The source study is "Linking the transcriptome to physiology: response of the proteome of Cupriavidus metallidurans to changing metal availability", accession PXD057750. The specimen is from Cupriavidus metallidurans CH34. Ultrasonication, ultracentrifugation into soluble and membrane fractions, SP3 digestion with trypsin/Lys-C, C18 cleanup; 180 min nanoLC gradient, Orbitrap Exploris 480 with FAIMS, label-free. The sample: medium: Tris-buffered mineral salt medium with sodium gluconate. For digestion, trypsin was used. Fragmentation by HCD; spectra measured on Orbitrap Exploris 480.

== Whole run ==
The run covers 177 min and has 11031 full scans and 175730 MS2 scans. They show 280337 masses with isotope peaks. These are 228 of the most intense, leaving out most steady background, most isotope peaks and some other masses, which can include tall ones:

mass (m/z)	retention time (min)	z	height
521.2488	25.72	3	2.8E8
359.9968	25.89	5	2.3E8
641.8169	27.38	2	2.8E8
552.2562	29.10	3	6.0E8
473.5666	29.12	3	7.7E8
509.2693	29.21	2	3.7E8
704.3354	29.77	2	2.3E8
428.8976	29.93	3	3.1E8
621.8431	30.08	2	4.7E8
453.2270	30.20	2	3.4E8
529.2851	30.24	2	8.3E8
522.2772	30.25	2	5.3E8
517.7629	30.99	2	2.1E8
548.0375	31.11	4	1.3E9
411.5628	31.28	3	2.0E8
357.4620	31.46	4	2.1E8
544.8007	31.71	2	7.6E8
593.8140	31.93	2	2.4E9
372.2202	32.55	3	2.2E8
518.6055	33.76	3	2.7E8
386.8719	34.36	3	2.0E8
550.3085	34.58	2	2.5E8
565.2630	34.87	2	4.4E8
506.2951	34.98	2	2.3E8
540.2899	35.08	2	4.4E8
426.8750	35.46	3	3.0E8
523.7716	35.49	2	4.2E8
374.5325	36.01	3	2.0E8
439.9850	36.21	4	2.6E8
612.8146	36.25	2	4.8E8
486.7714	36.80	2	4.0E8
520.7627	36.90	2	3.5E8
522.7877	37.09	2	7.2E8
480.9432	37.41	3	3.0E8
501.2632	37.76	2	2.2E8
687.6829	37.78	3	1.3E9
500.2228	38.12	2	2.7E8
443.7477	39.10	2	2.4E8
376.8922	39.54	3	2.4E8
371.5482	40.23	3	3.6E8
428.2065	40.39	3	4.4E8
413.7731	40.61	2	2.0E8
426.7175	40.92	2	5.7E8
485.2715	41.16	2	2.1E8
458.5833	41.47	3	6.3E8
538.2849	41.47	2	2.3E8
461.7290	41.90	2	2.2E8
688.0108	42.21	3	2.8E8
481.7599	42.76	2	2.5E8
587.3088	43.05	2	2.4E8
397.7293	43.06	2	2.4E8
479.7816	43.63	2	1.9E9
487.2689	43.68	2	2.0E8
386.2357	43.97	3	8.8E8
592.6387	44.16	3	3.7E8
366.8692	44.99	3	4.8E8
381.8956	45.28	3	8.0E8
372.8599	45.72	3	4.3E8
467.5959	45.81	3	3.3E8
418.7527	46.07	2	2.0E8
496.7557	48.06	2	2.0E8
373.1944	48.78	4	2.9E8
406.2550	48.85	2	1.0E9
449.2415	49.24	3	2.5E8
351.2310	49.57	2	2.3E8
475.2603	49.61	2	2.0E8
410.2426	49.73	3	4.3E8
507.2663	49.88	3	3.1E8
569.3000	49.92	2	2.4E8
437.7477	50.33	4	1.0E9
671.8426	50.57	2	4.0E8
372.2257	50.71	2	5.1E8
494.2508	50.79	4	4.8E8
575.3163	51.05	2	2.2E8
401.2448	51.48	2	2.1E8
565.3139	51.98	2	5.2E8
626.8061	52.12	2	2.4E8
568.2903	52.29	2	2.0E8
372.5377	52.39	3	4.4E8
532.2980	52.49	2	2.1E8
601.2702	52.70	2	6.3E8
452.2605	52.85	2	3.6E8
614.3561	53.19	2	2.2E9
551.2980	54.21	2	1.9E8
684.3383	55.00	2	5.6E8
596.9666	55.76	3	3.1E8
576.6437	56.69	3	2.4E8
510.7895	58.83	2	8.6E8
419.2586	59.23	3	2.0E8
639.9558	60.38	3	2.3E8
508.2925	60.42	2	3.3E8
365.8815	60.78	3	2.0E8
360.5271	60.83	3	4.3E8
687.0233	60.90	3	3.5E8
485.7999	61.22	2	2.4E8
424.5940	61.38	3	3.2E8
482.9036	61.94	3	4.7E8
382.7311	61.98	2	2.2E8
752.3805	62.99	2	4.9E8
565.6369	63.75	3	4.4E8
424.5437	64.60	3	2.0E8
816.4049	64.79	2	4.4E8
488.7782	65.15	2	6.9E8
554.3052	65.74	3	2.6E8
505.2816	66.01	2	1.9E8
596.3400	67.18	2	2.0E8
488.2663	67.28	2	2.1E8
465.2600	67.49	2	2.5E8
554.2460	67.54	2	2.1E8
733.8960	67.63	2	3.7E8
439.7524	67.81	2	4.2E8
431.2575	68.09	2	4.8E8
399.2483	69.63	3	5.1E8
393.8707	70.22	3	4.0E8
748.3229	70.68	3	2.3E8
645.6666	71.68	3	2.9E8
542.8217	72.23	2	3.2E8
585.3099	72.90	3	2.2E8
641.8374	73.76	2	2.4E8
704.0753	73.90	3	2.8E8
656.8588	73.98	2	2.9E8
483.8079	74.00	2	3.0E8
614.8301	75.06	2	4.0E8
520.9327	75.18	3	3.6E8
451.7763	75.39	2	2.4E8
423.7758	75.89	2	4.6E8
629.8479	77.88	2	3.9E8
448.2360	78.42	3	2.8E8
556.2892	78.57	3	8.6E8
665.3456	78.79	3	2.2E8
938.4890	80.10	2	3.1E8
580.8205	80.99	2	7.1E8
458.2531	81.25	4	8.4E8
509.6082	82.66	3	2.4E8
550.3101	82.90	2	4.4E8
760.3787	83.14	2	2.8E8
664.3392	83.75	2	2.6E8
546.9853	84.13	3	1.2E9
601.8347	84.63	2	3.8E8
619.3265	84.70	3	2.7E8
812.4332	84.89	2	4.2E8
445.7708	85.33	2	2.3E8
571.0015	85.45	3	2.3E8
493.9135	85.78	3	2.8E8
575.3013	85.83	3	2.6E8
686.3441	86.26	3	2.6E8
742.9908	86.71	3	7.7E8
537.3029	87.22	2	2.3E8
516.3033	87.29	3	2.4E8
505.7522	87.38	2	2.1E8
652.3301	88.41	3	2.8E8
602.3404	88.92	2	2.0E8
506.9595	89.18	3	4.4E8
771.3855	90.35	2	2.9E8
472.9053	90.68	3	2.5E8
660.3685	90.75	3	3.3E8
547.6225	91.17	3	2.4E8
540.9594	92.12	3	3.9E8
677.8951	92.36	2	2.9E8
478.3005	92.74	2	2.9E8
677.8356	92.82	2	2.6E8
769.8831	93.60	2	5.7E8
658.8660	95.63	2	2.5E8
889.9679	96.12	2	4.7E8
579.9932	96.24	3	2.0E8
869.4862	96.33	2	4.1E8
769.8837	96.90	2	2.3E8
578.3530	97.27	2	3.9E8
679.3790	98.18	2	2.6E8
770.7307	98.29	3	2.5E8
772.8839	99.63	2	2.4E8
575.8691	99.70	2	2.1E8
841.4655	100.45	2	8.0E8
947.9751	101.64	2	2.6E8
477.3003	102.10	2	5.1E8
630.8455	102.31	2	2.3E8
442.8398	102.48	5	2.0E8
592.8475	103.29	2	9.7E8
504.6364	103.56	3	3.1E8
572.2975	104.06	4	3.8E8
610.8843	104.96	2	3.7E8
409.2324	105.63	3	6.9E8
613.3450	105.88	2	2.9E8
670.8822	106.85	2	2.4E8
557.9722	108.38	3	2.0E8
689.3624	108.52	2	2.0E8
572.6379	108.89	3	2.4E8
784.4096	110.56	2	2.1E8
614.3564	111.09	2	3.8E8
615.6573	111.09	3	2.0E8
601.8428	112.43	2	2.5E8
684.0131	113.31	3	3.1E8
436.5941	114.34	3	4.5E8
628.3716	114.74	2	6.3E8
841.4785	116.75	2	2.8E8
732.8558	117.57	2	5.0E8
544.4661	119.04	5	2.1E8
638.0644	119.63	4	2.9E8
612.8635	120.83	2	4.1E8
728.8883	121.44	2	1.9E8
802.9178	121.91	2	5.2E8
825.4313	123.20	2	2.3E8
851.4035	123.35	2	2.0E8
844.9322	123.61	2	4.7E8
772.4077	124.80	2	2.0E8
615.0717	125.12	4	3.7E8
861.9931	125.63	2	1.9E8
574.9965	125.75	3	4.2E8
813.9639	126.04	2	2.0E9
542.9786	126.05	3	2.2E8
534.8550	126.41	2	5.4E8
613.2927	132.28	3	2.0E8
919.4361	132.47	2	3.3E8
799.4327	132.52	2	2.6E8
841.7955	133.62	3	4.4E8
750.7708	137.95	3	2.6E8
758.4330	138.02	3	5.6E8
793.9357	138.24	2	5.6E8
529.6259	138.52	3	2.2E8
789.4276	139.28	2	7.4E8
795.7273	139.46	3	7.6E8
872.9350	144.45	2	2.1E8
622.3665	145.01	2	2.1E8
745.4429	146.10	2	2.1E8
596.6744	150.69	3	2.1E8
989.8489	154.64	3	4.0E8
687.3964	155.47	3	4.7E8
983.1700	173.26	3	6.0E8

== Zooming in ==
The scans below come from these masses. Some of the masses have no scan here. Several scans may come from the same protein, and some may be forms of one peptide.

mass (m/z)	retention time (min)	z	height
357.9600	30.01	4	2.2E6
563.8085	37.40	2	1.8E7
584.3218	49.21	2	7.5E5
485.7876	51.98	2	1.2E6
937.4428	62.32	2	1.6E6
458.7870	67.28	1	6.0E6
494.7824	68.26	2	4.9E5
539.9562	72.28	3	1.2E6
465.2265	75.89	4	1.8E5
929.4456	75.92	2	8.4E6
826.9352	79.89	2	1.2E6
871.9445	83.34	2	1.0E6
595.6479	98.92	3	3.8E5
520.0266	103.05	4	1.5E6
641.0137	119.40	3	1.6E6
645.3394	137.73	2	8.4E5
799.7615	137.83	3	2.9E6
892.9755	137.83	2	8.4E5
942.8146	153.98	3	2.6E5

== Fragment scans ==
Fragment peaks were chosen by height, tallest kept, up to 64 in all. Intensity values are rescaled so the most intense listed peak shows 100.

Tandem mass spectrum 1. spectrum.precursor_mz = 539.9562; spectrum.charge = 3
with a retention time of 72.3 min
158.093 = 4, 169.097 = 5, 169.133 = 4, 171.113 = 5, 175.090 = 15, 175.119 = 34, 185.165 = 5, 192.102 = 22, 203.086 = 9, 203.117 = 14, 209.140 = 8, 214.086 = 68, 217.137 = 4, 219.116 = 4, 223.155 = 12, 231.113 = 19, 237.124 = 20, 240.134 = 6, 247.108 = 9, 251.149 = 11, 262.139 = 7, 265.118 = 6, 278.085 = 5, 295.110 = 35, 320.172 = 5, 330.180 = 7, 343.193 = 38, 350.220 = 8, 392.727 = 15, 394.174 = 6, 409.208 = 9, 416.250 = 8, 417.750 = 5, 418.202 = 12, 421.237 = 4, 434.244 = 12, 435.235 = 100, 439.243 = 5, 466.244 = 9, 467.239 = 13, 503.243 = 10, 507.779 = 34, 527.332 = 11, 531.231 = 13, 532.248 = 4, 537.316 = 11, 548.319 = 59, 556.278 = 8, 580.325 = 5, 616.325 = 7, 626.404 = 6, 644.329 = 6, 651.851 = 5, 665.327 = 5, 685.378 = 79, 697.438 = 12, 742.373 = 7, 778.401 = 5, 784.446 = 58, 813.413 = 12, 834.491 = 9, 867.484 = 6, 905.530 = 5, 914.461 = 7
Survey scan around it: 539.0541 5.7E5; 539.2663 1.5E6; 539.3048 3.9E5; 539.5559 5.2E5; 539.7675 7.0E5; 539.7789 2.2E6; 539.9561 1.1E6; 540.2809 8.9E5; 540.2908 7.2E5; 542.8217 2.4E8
Proposed peptide: AMLGGDPAAHAVPAALR
Estimated probability: 0.90
Matched peaks:
ion	m/z
y(1)-NH3	158.093
a(2)	175.090
y(1)	175.119
b(2)	203.086
y(8)²⁺	417.750
y(5)	527.332
y(11)²⁺	537.316
y(6)	626.404
y(14)²⁺	651.851
y(7)	697.438
y(8)	834.491
y(9)	905.530
Probably mixed in: YTASVFFDK/2 at m/z 539.27, with y(2) 262.139, b(2) 265.118, y(3) 409.208, y(4) 556.278, y(7) 813.413, y(8) 914.461

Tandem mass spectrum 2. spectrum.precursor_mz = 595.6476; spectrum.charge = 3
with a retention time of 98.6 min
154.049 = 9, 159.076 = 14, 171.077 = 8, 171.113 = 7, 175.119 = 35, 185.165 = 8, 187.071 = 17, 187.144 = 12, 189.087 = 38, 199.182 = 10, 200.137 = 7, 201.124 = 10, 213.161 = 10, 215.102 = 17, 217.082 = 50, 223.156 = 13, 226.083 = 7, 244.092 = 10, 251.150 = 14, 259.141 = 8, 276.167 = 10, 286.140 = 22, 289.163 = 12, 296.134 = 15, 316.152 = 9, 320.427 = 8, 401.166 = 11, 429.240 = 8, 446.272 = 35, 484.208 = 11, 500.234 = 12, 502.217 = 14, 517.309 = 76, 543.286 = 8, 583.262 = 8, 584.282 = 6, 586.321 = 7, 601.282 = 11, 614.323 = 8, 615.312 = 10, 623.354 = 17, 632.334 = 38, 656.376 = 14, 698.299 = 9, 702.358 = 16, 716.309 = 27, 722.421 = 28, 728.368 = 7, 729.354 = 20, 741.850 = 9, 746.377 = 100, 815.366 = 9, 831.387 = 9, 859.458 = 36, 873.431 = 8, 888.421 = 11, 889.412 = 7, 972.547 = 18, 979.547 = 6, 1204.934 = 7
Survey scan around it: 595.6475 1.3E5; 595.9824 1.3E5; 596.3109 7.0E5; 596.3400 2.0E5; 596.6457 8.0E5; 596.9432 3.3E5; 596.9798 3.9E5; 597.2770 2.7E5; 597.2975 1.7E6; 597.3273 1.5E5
Proposed peptide: FPQGLLLQGEGQLDNR
Estimated probability: 0.90
Matched peaks:
ion	m/z
y(1)	175.119
y(4)²⁺	259.141
y(2)	289.163
y(9)-NH3²⁺	500.234
b(5)	543.286
b(6)	656.376
y(6)	702.358
y(7)	831.387
y(8)	888.421

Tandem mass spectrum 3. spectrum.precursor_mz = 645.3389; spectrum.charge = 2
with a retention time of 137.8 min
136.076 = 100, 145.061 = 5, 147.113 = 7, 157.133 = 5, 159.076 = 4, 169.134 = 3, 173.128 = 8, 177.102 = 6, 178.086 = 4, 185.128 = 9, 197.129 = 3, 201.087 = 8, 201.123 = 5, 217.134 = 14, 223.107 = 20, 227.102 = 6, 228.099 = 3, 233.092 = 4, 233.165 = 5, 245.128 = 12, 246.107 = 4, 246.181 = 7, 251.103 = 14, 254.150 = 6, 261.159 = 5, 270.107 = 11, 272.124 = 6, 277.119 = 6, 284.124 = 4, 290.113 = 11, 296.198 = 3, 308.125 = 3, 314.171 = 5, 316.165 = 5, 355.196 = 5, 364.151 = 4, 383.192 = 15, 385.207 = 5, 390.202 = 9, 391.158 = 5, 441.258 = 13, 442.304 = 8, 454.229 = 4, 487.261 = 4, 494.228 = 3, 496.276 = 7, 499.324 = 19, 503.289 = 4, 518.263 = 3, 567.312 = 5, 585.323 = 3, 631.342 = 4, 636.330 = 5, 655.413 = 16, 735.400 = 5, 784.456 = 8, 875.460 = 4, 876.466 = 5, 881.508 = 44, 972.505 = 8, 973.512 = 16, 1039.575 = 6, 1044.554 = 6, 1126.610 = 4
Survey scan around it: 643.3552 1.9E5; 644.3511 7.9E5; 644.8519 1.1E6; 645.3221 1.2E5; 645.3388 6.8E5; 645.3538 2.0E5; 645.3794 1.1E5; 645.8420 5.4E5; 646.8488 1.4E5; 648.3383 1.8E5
Proposed peptide: YSGTPEGVGPVVK
Estimated probability: 0.99
Matched peaks:
ion	m/z
imm. Y	136.076
int(SG)	145.061
y(1)	147.113
int(GT)	159.076
int(PV-CO)	169.134
int(PV)	197.129
a(2)	223.107
int(PE)	227.102
int(SGT-H2O)	228.099
b(2)-H2O	233.092
int(SGT)	246.107
y(2)	246.181
b(2)	251.103
int(VGP)	254.150
int(PEG)	284.124
b(3)-H2O	290.113
int(PVV)	296.198
b(3)	308.125
int(PEGV)	383.192
b(4)-H2O	391.158
y(9)²⁺	441.258
y(4)	442.304
y(5)	499.324
prec-H2O²⁺	636.330
y(7)	655.413
y(8)	784.456
y(9)	881.508
y(11)	1039.575
y(12)	1126.610

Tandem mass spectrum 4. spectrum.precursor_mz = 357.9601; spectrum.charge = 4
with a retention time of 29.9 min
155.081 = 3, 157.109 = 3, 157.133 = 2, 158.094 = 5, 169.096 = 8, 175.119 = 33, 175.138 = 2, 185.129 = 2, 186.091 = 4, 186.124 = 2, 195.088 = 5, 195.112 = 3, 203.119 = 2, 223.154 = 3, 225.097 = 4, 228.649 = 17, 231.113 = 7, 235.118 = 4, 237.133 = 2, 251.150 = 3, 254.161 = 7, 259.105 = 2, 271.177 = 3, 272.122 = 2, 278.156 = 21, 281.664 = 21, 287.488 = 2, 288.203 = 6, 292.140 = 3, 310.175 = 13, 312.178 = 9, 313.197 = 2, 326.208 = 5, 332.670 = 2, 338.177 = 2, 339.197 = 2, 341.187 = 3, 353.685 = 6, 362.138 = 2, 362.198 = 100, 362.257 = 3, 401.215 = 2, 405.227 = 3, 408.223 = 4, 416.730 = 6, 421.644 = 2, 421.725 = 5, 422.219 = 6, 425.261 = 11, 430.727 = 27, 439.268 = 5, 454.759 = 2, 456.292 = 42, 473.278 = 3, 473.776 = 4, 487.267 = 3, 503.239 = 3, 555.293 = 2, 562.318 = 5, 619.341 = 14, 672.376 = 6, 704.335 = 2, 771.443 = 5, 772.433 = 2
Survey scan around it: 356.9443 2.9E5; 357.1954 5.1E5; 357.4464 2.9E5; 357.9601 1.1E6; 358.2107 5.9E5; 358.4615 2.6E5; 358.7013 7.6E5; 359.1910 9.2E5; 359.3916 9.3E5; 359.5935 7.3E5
Proposed peptide: RPTRPDHLPAIR
Estimated probability: 0.99
Matched peaks:
ion	m/z
y(1)-H2O	157.109
int(AI-CO)	157.133
y(1)-NH3	158.094
int(PA)	169.096
y(1)	175.119
int(AI)	185.129
int(HL-CO)	223.154
y(4)²⁺	228.649
b(2)-NH3	237.133
int(HL)	251.150
b(2)	254.161
y(2)-NH3	271.177
b(7)³⁺	287.488
y(2)	288.203
b(6)-NH3²⁺	353.685
b(6)²⁺	362.198
b(7)-H2O²⁺	421.725
b(7)-NH3²⁺	422.219
b(7)²⁺	430.727
y(4)-NH3	439.268
y(4)	456.292
b(8)²⁺	487.267
b(11)-NH3²⁺	619.341

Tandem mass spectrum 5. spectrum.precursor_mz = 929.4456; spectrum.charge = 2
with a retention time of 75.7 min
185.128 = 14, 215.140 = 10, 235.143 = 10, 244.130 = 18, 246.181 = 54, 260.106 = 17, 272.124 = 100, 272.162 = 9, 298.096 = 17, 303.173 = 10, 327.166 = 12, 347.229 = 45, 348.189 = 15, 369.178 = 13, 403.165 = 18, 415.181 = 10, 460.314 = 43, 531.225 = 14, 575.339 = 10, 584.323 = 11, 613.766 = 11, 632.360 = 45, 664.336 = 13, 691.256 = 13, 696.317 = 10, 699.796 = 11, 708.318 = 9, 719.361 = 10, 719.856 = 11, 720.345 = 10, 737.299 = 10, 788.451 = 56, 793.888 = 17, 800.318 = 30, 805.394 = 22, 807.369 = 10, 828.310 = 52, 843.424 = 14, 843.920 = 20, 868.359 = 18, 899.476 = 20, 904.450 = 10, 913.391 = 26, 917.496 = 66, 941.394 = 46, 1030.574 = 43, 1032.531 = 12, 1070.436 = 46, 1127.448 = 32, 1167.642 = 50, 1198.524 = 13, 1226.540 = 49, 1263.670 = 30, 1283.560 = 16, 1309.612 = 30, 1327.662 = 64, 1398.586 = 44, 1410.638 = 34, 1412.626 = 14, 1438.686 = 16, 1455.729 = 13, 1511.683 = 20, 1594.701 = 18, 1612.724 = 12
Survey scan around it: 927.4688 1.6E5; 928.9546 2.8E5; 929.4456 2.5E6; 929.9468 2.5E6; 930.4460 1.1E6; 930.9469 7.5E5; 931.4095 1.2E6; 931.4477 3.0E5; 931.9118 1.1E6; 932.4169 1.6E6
Proposed peptide: GDVMQC[Carbamidomethyl]HIEGVGDLTVK
Estimated probability: 0.99
Matched peaks:
ion	m/z
int(LT)	215.140
a(3)	244.130
y(2)	246.181
int(MQ)	260.106
b(3)	272.124
int(C[Carbamidomethyl]H)	298.096
y(3)	347.229
b(4)	403.165
y(4)	460.314
b(5)	531.225
y(5)	575.339
y(11)²⁺	584.323
b(11)²⁺	613.766
y(6)	632.360
y(12)²⁺	664.336
b(6)	691.256
b(13)²⁺	699.796
y(13)-H2O²⁺	719.361
y(13)-NH3²⁺	719.856
y(8)	788.451
y(14)²⁺	793.888
a(7)	800.318
b(7)	828.310
y(15)²⁺	843.424
y(15)²⁺ iso1	843.920
y(9)-H2O	899.476
y(9)	917.496
b(8)	941.394
y(10)	1030.574
b(9)	1070.436
b(10)	1127.448
y(11)	1167.642
b(11)	1226.540
b(12)	1283.560
y(12)	1327.662
b(13)	1398.586
y(13)-NH3	1438.686
y(13)	1455.729
b(14)	1511.683
b(15)-H2O	1594.701
b(15)	1612.724

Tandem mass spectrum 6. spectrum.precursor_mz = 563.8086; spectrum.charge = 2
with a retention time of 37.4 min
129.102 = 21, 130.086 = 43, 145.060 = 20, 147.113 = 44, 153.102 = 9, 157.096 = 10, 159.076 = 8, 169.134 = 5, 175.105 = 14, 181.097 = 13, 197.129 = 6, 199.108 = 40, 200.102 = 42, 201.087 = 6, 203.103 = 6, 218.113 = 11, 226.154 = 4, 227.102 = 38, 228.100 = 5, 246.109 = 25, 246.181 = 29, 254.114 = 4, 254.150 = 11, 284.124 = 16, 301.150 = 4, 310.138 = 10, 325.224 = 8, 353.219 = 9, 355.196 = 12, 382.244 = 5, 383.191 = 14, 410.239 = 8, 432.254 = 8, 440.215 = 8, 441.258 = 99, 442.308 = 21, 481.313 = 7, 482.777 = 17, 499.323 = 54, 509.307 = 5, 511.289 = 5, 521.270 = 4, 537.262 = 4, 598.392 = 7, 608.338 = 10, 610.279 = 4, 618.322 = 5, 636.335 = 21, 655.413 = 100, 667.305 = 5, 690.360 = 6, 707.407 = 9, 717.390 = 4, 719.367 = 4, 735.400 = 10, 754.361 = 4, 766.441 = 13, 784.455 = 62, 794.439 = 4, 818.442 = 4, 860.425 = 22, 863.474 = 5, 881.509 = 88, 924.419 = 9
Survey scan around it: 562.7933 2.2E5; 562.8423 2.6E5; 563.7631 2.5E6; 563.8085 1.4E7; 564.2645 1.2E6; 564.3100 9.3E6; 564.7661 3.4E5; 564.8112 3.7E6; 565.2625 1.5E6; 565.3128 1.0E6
Compared with scan 3, the neutral mass is about 163.06 Da lighter. The peaks in common include that scan's y(1), y(2), y(5), y(7), y(8), y(9) and y(9)²⁺. Moved by the same mass: that scan's b(3) to 145.060 (b(2) here).
Proposed peptide: SGTPEGVGPVVK
Estimated probability: 0.99
Matched peaks:
ion	m/z
y(1)-H2O	129.102
y(1)-NH3	130.086
b(2)	145.060
y(1)	147.113
int(GV)	157.096
int(GT)	159.076
int(PV-CO)	169.134
int(TP-H2O)	181.097
int(PV)	197.129
int(TP)	199.108
a(3)	218.113
int(PE)	227.102
b(3)-H2O	228.100
b(3)	246.109
y(2)	246.181
int(VGP)	254.150
int(PEG)	284.124
int(VGPV)	353.219
int(PEGV)	383.191
y(9)-H2O²⁺	432.254
int(PEGVG)	440.215
y(9)²⁺	441.258
y(10)-H2O²⁺	482.777
y(5)	499.323
y(11)-H2O²⁺	511.289
int(PEGVGP)	537.262
y(6)	598.392
b(7)-H2O	610.279
y(7)	655.413
b(8)-H2O	667.305
y(8)-H2O	766.441
y(8)	784.455
y(9)	881.509

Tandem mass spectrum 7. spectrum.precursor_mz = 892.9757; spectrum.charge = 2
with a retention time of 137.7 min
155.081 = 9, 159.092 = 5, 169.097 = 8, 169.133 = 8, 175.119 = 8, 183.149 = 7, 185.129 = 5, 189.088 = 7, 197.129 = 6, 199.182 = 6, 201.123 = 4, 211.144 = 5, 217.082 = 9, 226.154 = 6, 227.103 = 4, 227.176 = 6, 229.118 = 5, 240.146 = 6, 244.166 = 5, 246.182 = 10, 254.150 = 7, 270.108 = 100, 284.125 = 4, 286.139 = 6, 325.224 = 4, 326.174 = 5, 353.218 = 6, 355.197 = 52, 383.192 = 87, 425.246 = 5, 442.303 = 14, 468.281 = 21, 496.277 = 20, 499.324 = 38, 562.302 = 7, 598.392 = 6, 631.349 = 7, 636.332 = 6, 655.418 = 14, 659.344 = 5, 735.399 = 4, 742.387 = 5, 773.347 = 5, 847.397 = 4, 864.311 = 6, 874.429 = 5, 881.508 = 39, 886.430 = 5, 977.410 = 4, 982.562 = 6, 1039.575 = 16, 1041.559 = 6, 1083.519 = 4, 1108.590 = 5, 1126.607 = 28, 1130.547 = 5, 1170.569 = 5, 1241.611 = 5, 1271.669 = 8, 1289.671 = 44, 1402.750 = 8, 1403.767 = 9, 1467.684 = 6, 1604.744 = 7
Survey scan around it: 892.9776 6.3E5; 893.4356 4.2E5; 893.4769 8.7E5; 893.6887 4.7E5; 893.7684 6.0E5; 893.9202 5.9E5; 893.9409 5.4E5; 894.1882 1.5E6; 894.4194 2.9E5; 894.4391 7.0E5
Relative to scan 3, the neutral mass is about 495.27 Da heavier. Shared peaks include that scan's y(2), y(4), y(5), y(7), y(9), y(11) and y(12).
Proposed peptide: PGDLIYSGTPEGVGPVVK
Estimated probability: 0.99
Matched peaks:
ion	m/z
b(2)	155.081
int(PV-CO)	169.133
int(PV)	197.129
int(LI-CO)	199.182
int(DL-CO)	201.123
int(PE)	227.103
int(LI)	227.176
int(DL)	229.118
y(2)	246.182
int(VGP)	254.150
b(3)	270.108
int(PEG)	284.125
int(GDL)	286.139
int(VGPV)	353.218
a(4)	355.197
b(4)	383.192
y(4)	442.303
a(5)	468.281
b(5)	496.277
y(5)	499.324
y(6)	598.392
a(6)	631.349
y(13)-H2O²⁺	636.332
y(7)	655.418
b(6)	659.344
y(9)	881.508
b(9)-H2O	886.430
y(10)	982.562
y(11)	1039.575
y(12)-H2O	1108.590
y(12)	1126.607
b(11)	1130.547
y(13)-H2O	1271.669
y(13)	1289.671
y(14)	1402.750

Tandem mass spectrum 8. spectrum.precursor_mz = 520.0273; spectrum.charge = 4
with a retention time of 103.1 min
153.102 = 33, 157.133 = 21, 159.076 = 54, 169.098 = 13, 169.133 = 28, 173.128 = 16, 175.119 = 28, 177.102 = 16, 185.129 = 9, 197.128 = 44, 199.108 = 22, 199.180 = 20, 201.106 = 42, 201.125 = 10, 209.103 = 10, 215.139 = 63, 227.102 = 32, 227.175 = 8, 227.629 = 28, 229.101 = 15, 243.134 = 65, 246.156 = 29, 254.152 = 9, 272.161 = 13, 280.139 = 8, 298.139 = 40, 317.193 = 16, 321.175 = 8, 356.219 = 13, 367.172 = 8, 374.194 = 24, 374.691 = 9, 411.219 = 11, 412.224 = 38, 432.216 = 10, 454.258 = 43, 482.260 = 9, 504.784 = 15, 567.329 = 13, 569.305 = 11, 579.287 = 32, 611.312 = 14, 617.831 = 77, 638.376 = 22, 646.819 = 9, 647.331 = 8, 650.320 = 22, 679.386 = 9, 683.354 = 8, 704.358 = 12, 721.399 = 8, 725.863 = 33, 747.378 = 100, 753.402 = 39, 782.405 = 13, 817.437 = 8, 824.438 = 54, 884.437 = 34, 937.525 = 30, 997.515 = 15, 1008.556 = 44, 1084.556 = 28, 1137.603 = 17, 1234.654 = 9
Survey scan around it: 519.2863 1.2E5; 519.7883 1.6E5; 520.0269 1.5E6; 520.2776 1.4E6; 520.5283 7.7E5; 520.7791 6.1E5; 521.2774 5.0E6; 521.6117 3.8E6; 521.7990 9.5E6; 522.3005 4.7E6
Proposed peptide: SALELLSAAHSLHPAFGEAR
Estimated probability: 0.99
Matched peaks:
ion	m/z
b(2)	159.076
y(1)	175.119
y(2)	246.156
b(3)-H2O	254.152
b(3)	272.161
int(AAH)	280.139
int(LEL)	356.219
int(SAAH)	367.172
y(7)²⁺	374.194
y(4)	432.216
y(5)	579.287
y(11)²⁺	611.312
y(6)	650.320
y(14)²⁺	725.863
y(7)	747.378
y(15)²⁺	782.405
y(8)	884.437
y(9)	997.515
y(10)	1084.556

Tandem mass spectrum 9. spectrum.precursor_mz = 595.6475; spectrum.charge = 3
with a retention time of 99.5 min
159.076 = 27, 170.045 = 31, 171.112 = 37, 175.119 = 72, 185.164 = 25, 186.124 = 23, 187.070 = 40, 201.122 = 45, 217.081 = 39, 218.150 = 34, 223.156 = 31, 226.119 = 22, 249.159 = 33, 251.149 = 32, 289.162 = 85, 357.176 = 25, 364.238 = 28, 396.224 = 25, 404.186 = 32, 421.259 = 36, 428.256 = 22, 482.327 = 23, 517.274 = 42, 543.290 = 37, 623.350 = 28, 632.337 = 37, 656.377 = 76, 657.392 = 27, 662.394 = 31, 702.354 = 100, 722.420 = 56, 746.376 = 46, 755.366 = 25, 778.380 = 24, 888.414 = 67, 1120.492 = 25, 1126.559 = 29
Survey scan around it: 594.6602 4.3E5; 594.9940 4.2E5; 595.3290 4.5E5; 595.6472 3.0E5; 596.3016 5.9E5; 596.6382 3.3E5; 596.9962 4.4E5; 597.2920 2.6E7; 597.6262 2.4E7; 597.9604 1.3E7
The same precursor as scan 2. Shared peaks include that scan's b(5), b(6), y(1), y(2), y(6) and y(8).
Proposed peptide: FPQGLLLQGEGQLDNR
Estimated probability: 0.99
Matched peaks:
ion	m/z
y(1)	175.119
y(2)	289.162
int(QLD)	357.176
int(PQGL)	396.224
y(3)	404.186
y(4)	517.274
b(5)	543.290
b(6)	656.377
y(6)	702.354
y(8)	888.414

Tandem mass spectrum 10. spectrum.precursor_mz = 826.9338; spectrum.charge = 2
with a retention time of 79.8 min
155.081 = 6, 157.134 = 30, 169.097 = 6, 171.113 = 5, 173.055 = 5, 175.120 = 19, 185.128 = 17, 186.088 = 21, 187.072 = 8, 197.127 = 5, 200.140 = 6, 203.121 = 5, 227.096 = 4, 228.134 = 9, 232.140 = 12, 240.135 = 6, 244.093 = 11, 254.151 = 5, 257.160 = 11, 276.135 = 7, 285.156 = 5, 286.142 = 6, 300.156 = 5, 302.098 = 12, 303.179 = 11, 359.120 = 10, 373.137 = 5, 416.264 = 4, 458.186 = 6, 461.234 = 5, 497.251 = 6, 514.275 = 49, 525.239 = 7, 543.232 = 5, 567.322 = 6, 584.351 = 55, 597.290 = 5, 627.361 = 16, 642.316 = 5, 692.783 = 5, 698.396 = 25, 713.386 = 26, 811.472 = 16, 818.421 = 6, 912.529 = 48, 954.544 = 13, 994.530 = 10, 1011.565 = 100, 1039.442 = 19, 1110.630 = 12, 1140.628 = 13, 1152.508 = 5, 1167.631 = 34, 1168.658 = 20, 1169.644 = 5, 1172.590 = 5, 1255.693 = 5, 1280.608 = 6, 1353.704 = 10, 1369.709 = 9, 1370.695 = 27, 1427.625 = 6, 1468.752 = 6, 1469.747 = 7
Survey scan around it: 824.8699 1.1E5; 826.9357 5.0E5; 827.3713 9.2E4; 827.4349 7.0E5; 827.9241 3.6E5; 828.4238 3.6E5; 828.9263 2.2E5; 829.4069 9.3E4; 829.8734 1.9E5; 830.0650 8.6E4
Proposed peptide: ALDGEGVGQIEPALAGR
Estimated probability: 0.99
Matched peaks:
ion	m/z
a(2)	157.134
int(PA)	169.097
int(DG)	173.055
y(1)	175.120
b(2)	185.128
int(GQ)	186.088
int(GE)	187.072
y(2)	232.140
int(GEG)	244.093
int(VGQ)	285.156
int(LDG)	286.142
b(3)	300.156
int(DGE)	302.098
y(3)	303.179
int(DGEG)	359.120
y(4)	416.264
b(6)-H2O	525.239
b(6)	543.232
y(6)-NH3	567.322
y(6)	584.351
b(7)	642.316
y(7)	713.386
prec-NH3²⁺	818.421
y(9)	954.544
y(10)-NH3	994.530
y(10)	1011.565
y(11)	1110.630
y(12)	1167.631
y(14)	1353.704
y(15)	1468.752
y(15) iso1	1469.747

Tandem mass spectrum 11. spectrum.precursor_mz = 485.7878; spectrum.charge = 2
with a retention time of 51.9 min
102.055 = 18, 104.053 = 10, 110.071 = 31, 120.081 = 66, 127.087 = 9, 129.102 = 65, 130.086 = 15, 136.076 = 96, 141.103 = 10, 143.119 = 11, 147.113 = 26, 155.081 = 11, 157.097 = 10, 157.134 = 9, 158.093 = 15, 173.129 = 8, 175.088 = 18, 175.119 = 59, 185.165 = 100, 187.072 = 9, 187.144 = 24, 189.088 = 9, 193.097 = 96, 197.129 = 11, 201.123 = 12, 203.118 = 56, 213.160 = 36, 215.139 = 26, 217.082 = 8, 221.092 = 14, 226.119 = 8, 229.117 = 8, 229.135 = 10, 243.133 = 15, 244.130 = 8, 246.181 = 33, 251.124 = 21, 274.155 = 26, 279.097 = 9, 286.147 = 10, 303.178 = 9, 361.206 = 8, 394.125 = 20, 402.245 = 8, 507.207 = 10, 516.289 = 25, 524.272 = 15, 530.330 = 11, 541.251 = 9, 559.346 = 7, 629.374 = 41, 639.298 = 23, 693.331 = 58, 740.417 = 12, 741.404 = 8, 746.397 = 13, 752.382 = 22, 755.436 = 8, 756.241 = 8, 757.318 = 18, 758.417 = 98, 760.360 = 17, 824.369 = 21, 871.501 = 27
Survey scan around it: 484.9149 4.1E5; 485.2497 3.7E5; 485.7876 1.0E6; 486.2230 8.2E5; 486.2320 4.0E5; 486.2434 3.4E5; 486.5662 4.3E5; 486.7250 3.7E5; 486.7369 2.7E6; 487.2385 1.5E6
Proposed peptide: VLELNVQR
Estimated probability: 0.99
Matched peaks:
ion	m/z
imm. E	102.055
y(1)-NH3	158.093
y(1)	175.119
a(2)	185.165
b(2)	213.160
y(2)-NH3	286.147
y(2)	303.178
y(3)	402.245
y(4)	516.289
y(5)	629.374
y(6)	758.417
y(7)	871.501

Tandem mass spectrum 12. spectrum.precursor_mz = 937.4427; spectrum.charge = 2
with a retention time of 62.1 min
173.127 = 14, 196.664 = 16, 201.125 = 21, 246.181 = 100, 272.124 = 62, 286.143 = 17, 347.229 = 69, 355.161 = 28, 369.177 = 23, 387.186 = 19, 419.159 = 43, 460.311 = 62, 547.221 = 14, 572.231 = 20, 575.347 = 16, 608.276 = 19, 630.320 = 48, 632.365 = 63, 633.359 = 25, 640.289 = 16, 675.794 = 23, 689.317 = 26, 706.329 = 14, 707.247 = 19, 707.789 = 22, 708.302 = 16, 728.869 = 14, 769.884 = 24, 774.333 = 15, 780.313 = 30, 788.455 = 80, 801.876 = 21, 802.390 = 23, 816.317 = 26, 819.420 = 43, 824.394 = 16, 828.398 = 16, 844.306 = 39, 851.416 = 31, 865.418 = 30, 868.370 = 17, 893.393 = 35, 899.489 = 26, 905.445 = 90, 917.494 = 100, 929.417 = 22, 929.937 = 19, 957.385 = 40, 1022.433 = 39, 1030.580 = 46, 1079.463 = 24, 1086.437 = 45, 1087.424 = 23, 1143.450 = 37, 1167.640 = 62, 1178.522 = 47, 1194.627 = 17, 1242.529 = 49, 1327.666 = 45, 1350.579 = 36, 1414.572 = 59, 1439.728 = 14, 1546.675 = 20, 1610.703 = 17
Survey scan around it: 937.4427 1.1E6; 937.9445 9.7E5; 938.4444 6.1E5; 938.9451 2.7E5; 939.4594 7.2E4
Against scan 5, the neutral mass is about 15.99 Da heavier. Shared peaks include that scan's y(4), y(5), y(6), y(8), y(9), y(10), y(11) and y(12). Moved by the same mass: that scan's b(4) to 419.159, b(5) to 547.221, b(6) to 707.247, b(7) to 844.306, b(8) to 957.385.
Proposed peptide: GDVM[Oxidation]QC[Carbamidomethyl]HIEGVGDLTVK
Estimated probability: 0.99
Matched peaks:
ion	m/z
int(TV-CO)	173.127
int(TV)	201.125
y(2)	246.181
b(3)	272.124
y(3)	347.229
b(4)-CH4SO	355.161
int(GDLT)	387.186
b(4)	419.159
y(4)	460.311
b(5)	547.221
b(10)²⁺	572.231
y(5)	575.347
y(6)	632.365
b(6)	707.247
b(13)²⁺	707.789
y(14)-CH4SO²⁺	769.884
b(7)-CH4SO	780.313
y(8)	788.455
y(14)²⁺	801.876
a(7)	816.317
y(15)-CH4SO²⁺	819.420
b(7)	844.306
y(15)²⁺	851.416
b(8)-CH4SO	893.393
y(9)-H2O	899.489
prec-CH4SO²⁺	905.445
y(9)	917.494
b(8)	957.385
b(9)-CH4SO	1022.433
y(10)	1030.580
b(10)-CH4SO	1079.463
b(9)	1086.437
b(10)	1143.450
y(11)	1167.640
b(11)-CH4SO	1178.522
b(11)	1242.529
y(12)	1327.666
b(13)-CH4SO	1350.579
b(13)	1414.572
b(15)-H2O	1610.703

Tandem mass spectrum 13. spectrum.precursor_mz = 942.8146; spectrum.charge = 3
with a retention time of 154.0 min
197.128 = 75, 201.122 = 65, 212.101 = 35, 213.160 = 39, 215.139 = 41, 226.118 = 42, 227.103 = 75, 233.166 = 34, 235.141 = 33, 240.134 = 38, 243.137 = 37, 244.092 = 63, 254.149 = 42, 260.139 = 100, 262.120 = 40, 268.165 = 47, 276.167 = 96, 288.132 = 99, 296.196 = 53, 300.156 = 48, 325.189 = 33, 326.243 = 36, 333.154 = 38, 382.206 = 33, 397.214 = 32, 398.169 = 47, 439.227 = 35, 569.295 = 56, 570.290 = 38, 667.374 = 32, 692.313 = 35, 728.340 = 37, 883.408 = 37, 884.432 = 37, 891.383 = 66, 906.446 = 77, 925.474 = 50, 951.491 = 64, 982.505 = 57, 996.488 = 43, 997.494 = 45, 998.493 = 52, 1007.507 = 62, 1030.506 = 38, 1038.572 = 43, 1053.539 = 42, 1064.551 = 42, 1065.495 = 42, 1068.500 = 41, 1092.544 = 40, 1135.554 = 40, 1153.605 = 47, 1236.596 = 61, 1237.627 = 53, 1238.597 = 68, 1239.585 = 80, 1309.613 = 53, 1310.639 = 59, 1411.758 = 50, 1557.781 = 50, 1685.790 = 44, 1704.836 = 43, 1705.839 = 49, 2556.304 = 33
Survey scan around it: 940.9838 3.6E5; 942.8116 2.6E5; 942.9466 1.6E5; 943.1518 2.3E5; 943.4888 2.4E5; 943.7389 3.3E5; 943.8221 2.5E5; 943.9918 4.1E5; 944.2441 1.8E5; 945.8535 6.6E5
Proposed peptide: TWIGELPEPVFFQEDGTLVVWHAR
Estimated probability: 0.90
Matched peaks:
ion	m/z
a(2)	260.139
b(2)	288.132
y(4)	569.295
y(9)	1038.572
y(10)	1153.605
y(13)	1557.781
y(14)	1704.836
y(14) iso1	1705.839

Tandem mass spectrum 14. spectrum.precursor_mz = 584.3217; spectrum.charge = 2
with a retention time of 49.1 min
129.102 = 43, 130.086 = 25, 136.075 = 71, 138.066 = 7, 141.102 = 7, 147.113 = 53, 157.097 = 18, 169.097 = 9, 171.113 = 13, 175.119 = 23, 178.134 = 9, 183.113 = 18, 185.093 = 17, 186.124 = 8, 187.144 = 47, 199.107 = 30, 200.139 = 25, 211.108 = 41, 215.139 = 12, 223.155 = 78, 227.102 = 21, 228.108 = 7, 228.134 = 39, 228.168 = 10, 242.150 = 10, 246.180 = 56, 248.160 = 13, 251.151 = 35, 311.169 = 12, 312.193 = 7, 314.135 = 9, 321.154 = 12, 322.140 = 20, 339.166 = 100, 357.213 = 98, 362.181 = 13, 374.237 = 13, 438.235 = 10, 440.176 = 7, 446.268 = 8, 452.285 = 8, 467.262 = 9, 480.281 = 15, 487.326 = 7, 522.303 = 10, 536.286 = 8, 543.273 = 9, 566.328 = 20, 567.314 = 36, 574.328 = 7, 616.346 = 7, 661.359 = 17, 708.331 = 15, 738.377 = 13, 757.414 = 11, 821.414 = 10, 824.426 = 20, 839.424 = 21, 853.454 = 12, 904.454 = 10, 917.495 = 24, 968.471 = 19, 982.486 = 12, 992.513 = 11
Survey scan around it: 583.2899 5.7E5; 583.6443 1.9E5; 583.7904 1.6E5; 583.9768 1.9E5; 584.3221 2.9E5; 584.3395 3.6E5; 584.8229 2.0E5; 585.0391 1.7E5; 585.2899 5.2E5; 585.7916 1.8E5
Against scan 5, the neutral mass is about 690.25 Da lighter. Shared peaks include scan 5's y(2) and y(9). Shifted by that mass: scan 5's b(8) to 251.151 (b(2) here), b(11) to 536.286 (b(5) here), b(13) to 708.331 (b(7) here).
Proposed peptide: HIEGVGDLTVK
Estimated probability: 0.99
Matched peaks:
ion	m/z
y(1)-H2O	129.102
y(1)-NH3	130.086
y(1)	147.113
a(2)	223.155
y(2)	246.180
b(2)	251.151
y(7)-H2O²⁺	357.213
b(3)-H2O	362.181
b(5)	536.286
b(7)	708.331
b(8)	821.414
b(9)-H2O	904.454
y(9)	917.495

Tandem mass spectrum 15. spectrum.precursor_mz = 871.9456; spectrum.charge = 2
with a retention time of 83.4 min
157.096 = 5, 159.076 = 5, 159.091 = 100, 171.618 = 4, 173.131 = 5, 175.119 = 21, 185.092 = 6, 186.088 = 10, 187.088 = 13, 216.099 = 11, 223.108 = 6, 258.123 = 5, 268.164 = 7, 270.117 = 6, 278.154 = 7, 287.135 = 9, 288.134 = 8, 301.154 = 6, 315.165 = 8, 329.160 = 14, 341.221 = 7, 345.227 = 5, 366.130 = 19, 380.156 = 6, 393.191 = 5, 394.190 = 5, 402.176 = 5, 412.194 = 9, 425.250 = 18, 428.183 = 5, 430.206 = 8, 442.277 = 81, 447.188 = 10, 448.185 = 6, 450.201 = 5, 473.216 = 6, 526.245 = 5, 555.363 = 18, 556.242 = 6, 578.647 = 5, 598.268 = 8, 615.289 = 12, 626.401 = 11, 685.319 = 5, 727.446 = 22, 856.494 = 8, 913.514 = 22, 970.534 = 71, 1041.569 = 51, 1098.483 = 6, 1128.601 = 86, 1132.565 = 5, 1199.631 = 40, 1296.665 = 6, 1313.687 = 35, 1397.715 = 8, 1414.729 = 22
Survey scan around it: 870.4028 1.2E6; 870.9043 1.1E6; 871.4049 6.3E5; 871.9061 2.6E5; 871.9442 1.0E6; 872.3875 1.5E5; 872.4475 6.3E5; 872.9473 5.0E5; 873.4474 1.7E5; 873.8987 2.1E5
Proposed peptide: AAWTNASAGGETALPGLR
Estimated probability: 0.99
Matched peaks:
ion	m/z
int(AS)	159.076
imm. W	159.091
y(1)	175.119
int(NA)	186.088
int(TN)	216.099
int(AW)	258.123
int(LPG)	268.164
int(TNA)	287.135
int(WT)	288.134
b(3)	329.160
y(3)	345.227
int(WTN)	402.176
b(4)-H2O	412.194
y(4)-NH3	425.250
b(4)	430.206
y(4)	442.277
int(AWTN)	473.216
b(5)-H2O	526.245
y(5)	555.363
b(6)-NH3	598.268
b(6)	615.289
y(6)	626.401
y(7)	727.446
y(8)	856.494
y(9)	913.514
y(10)	970.534
y(11)	1041.569
y(12)	1128.601
y(13)	1199.631
y(14)-NH3	1296.665
y(14)	1313.687
y(15)-NH3	1397.715
y(15)	1414.729

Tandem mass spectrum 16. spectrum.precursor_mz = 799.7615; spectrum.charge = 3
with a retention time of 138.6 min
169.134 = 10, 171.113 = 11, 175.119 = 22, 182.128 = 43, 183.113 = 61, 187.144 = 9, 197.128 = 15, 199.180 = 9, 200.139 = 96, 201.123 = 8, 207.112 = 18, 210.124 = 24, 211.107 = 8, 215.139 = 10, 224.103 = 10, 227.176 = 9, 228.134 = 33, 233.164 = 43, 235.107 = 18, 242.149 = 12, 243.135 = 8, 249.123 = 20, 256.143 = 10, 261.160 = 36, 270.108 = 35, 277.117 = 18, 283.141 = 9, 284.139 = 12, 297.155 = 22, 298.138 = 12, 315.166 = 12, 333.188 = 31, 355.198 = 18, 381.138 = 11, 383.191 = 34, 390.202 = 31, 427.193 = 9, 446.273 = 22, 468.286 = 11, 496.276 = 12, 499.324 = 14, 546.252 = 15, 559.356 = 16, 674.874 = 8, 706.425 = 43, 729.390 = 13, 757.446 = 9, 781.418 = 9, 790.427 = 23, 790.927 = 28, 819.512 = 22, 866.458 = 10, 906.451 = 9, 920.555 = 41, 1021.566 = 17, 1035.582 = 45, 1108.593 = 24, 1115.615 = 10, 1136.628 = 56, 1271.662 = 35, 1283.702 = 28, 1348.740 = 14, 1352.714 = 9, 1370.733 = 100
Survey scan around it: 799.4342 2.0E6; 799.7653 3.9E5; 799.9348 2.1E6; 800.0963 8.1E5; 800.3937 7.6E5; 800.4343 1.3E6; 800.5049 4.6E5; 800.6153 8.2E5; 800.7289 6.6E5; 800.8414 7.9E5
Proposed peptide: LFELQPGDLIYSGT[Dehydrated]PEGVGPVVK
Estimated probability: 0.25
Runners-up: LFELQPGDLIYSGTPE[Dehydrated]GVGPVVK, 0.10
The doubt is over which residue is modified.
Matched peaks, taking the likeliest candidate:
ion	m/z
a(2)	233.164
b(2)	261.160
b(3)	390.202
y(5)	499.324
y(11)	1021.566
y(12)	1108.593
y(13)	1271.662

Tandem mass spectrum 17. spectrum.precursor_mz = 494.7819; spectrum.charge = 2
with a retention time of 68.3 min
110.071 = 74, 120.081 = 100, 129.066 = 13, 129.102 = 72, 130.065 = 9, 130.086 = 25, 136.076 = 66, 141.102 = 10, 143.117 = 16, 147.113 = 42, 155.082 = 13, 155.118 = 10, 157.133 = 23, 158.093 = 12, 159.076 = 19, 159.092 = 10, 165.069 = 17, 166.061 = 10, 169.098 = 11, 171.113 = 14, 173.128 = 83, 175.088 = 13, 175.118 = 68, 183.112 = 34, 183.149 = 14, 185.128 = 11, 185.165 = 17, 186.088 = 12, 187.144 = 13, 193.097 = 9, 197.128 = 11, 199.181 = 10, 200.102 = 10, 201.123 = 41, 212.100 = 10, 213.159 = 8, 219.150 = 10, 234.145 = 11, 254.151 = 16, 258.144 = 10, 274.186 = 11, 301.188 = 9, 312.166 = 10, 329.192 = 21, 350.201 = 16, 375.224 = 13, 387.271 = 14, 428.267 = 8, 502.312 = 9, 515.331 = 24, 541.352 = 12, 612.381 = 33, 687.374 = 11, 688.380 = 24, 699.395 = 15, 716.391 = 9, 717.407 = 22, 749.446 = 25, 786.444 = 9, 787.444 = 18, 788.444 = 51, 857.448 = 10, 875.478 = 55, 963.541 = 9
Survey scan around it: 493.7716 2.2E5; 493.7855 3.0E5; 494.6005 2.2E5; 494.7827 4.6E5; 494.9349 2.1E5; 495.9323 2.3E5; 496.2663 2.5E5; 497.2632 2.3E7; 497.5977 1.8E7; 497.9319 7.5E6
Proposed peptide: LSAW[Oxidation]QLVR
Estimated probability: 0.90
Matched peaks:
ion	m/z
y(1)-NH3	158.093
imm. W	159.092
a(2)	173.128
y(1)	175.118
b(2)-H2O	183.112
b(2)	201.123
b(3)-H2O	254.151
y(2)	274.186
y(3)	387.271
y(4)	515.331
y(5)	717.407
y(6)	788.444
y(7)-H2O	857.448
y(7)	875.478

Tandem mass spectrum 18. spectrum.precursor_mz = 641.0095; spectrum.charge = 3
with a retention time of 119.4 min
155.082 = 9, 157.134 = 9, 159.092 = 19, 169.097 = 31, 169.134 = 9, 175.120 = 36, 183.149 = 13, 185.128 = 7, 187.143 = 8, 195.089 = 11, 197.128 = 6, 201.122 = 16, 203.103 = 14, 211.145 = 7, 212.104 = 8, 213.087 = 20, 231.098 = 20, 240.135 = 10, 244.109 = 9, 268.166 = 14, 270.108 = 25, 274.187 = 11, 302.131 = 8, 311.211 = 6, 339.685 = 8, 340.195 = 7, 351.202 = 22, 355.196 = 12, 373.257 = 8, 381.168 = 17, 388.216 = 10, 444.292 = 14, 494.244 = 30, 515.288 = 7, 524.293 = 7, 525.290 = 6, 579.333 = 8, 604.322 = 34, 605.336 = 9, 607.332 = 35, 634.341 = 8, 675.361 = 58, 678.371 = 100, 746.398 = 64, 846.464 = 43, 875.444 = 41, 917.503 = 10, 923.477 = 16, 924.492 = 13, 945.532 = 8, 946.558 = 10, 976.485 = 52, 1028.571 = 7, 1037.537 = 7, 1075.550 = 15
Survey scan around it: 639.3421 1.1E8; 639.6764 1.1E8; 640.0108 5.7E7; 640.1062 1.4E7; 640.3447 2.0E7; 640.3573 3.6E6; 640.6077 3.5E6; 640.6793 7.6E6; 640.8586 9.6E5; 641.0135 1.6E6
Proposed peptide: HGWLIAPAVTEAAC[Carbamidomethyl]AVVR
Estimated probability: 0.99
Matched peaks:
ion	m/z
int(IA-CO)	157.134
imm. W	159.092
int(AP)	169.097
y(1)	175.120
int(IA)	185.128
b(2)	195.089
int(VT)	201.122
int(TE-CO)	203.103
int(TE-H2O)	213.087
int(TE)	231.098
int(APA)	240.135
int(GW)	244.109
int(PAV)	268.166
y(2)	274.187
b(6)²⁺	339.685
y(3)	373.257
b(3)	381.168
b(7)²⁺	388.216
y(4)	444.292
b(4)	494.244
y(5)	604.322
b(5)	607.332
y(6)	675.361
b(6)	678.371
y(7)	746.398
b(8)	846.464
y(8)	875.444
b(9)	945.532
y(9)	976.485
b(10)-H2O	1028.571
y(10)	1075.550

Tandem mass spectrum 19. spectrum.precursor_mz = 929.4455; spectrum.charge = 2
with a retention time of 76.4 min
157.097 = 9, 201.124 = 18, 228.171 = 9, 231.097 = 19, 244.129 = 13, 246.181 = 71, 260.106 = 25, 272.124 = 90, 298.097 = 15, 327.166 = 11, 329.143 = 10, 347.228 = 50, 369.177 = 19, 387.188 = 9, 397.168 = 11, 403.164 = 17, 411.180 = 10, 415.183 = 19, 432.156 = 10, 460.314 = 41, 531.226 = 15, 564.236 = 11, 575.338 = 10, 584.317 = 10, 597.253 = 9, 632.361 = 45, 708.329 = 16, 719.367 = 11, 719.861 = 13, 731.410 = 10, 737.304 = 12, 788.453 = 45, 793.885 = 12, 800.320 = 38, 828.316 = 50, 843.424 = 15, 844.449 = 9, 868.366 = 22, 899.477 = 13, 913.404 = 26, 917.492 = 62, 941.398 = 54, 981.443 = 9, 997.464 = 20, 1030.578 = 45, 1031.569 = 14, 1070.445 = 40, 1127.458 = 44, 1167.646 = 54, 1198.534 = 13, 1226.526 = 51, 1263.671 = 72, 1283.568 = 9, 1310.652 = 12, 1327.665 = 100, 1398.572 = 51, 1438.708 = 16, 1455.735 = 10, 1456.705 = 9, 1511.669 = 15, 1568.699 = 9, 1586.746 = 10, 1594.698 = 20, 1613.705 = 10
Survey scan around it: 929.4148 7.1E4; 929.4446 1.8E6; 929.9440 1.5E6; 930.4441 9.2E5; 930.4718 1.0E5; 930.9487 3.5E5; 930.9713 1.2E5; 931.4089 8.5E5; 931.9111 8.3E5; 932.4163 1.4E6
The same precursor as scan 5. Shared peaks include scan 5's y(9), y(10), y(11), y(11)²⁺, y(12), y(13), y(14)²⁺ and y(15)²⁺.
Proposed peptide: GDVMQC[Carbamidomethyl]HIEGVGDLTVK
Estimated probability: 0.99
Matched peaks:
ion	m/z
int(GV)	157.097
int(TV)	201.124
y(2)-H2O	228.171
a(3)	244.129
y(2)	246.181
int(MQ)	260.106
b(3)	272.124
int(C[Carbamidomethyl]H)	298.097
int(GVGD)	329.143
y(3)	347.228
int(GDLT)	387.188
b(4)	403.164
int(C[Carbamidomethyl]HI)	411.180
y(4)	460.314
b(5)	531.226
b(10)²⁺	564.236
y(5)	575.338
y(11)²⁺	584.317
y(6)	632.361
y(13)-H2O²⁺	719.367
y(13)-NH3²⁺	719.861
y(8)	788.453
y(14)²⁺	793.885
a(7)	800.320
b(7)	828.316
y(15)²⁺	843.424
y(9)-H2O	899.477
a(8)	913.404
y(9)	917.492
b(8)	941.398
y(10)	1030.578
b(9)	1070.445
b(10)	1127.458
y(11)	1167.646
a(11)	1198.534
b(11)	1226.526
b(12)	1283.568
y(12)-NH3	1310.652
y(12)	1327.665
b(13)	1398.572
y(13)-NH3	1438.708
y(13)	1455.735
b(14)	1511.669
y(14)	1586.746
b(15)-H2O	1594.698

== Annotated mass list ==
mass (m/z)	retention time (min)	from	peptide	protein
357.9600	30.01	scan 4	RPTRPDHLPAIR	thiO
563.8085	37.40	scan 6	SGTPEGVGPVVK	Probable 2-keto-4-pentenoate hydratase / 2-oxohepta-3-ene-1,7-dioic acid hydratase (Catechol pathway) oxidoreductase protein (Q1LRR1)
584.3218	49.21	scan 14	HIEGVGDLTVK	Probable 2-keto-4-pentenoate hydratase / 2-oxohepta-3-ene-1,7-dioic acid hydratase (Catechol pathway) oxidoreductase protein (Q1LRR1)
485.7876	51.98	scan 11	VLELNVQR	thiO
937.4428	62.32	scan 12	GDVM[Oxidation]QC[Carbamidomethyl]HIEGVGDLTVK	Probable 2-keto-4-pentenoate hydratase / 2-oxohepta-3-ene-1,7-dioic acid hydratase (Catechol pathway) oxidoreductase protein (Q1LRR1)
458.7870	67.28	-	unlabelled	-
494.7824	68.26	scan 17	LSAW[Oxidation]QLVR	thiO
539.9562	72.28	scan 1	AMLGGDPAAHAVPAALR	thiO
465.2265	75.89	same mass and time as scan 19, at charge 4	GDVMQC[Carbamidomethyl]HIEGVGDLTVK	Probable 2-keto-4-pentenoate hydratase / 2-oxohepta-3-ene-1,7-dioic acid hydratase (Catechol pathway) oxidoreductase protein (Q1LRR1)
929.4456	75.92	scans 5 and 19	GDVMQC[Carbamidomethyl]HIEGVGDLTVK	Probable 2-keto-4-pentenoate hydratase / 2-oxohepta-3-ene-1,7-dioic acid hydratase (Catechol pathway) oxidoreductase protein (Q1LRR1)
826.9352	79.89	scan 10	ALDGEGVGQIEPALAGR	thiO
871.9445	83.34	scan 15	AAWTNASAGGETALPGLR	thiO
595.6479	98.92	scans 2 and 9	FPQGLLLQGEGQLDNR	thiO
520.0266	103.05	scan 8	SALELLSAAHSLHPAFGEAR	thiO
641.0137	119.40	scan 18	HGWLIAPAVTEAAC[Carbamidomethyl]AVVR	thiO
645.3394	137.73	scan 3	YSGTPEGVGPVVK	Probable 2-keto-4-pentenoate hydratase / 2-oxohepta-3-ene-1,7-dioic acid hydratase (Catechol pathway) oxidoreductase protein (Q1LRR1)
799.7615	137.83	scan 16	LFELQPGDLIYSGT[Dehydrated]PEGVGPVVK (only a guess)	Probable 2-keto-4-pentenoate hydratase / 2-oxohepta-3-ene-1,7-dioic acid hydratase (Catechol pathway) oxidoreductase protein (Q1LRR1), if the peptide is right
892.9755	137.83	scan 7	PGDLIYSGTPEGVGPVVK	Probable 2-keto-4-pentenoate hydratase / 2-oxohepta-3-ene-1,7-dioic acid hydratase (Catechol pathway) oxidoreductase protein (Q1LRR1)
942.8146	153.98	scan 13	TWIGELPEPVFFQEDGTLVVWHAR	thiO

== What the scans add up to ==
- Scans 1, 2, 4, 8, 9, 10, 11, 13, 15, 17 and 18: 10 peptides of D-amino-acid oxidase (thiO, Q1LS27). These scans cover residues 27-34, 87-110, 137-169, 218-235, 293-332 and 348-382 of its 410 residues.
- Scans 3, 5, 6, 7, 12, 14 and 19: 5 peptides of Probable 2-keto-4-pentenoate hydratase / 2-oxohepta-3-ene-1,7-dioic acid hydratase (Catechol pathway) oxidoreductase protein (Rmet_0279, Q1LRR1). These scans cover residues 230-264 of its 266 residues. Scan 16 may belong here too.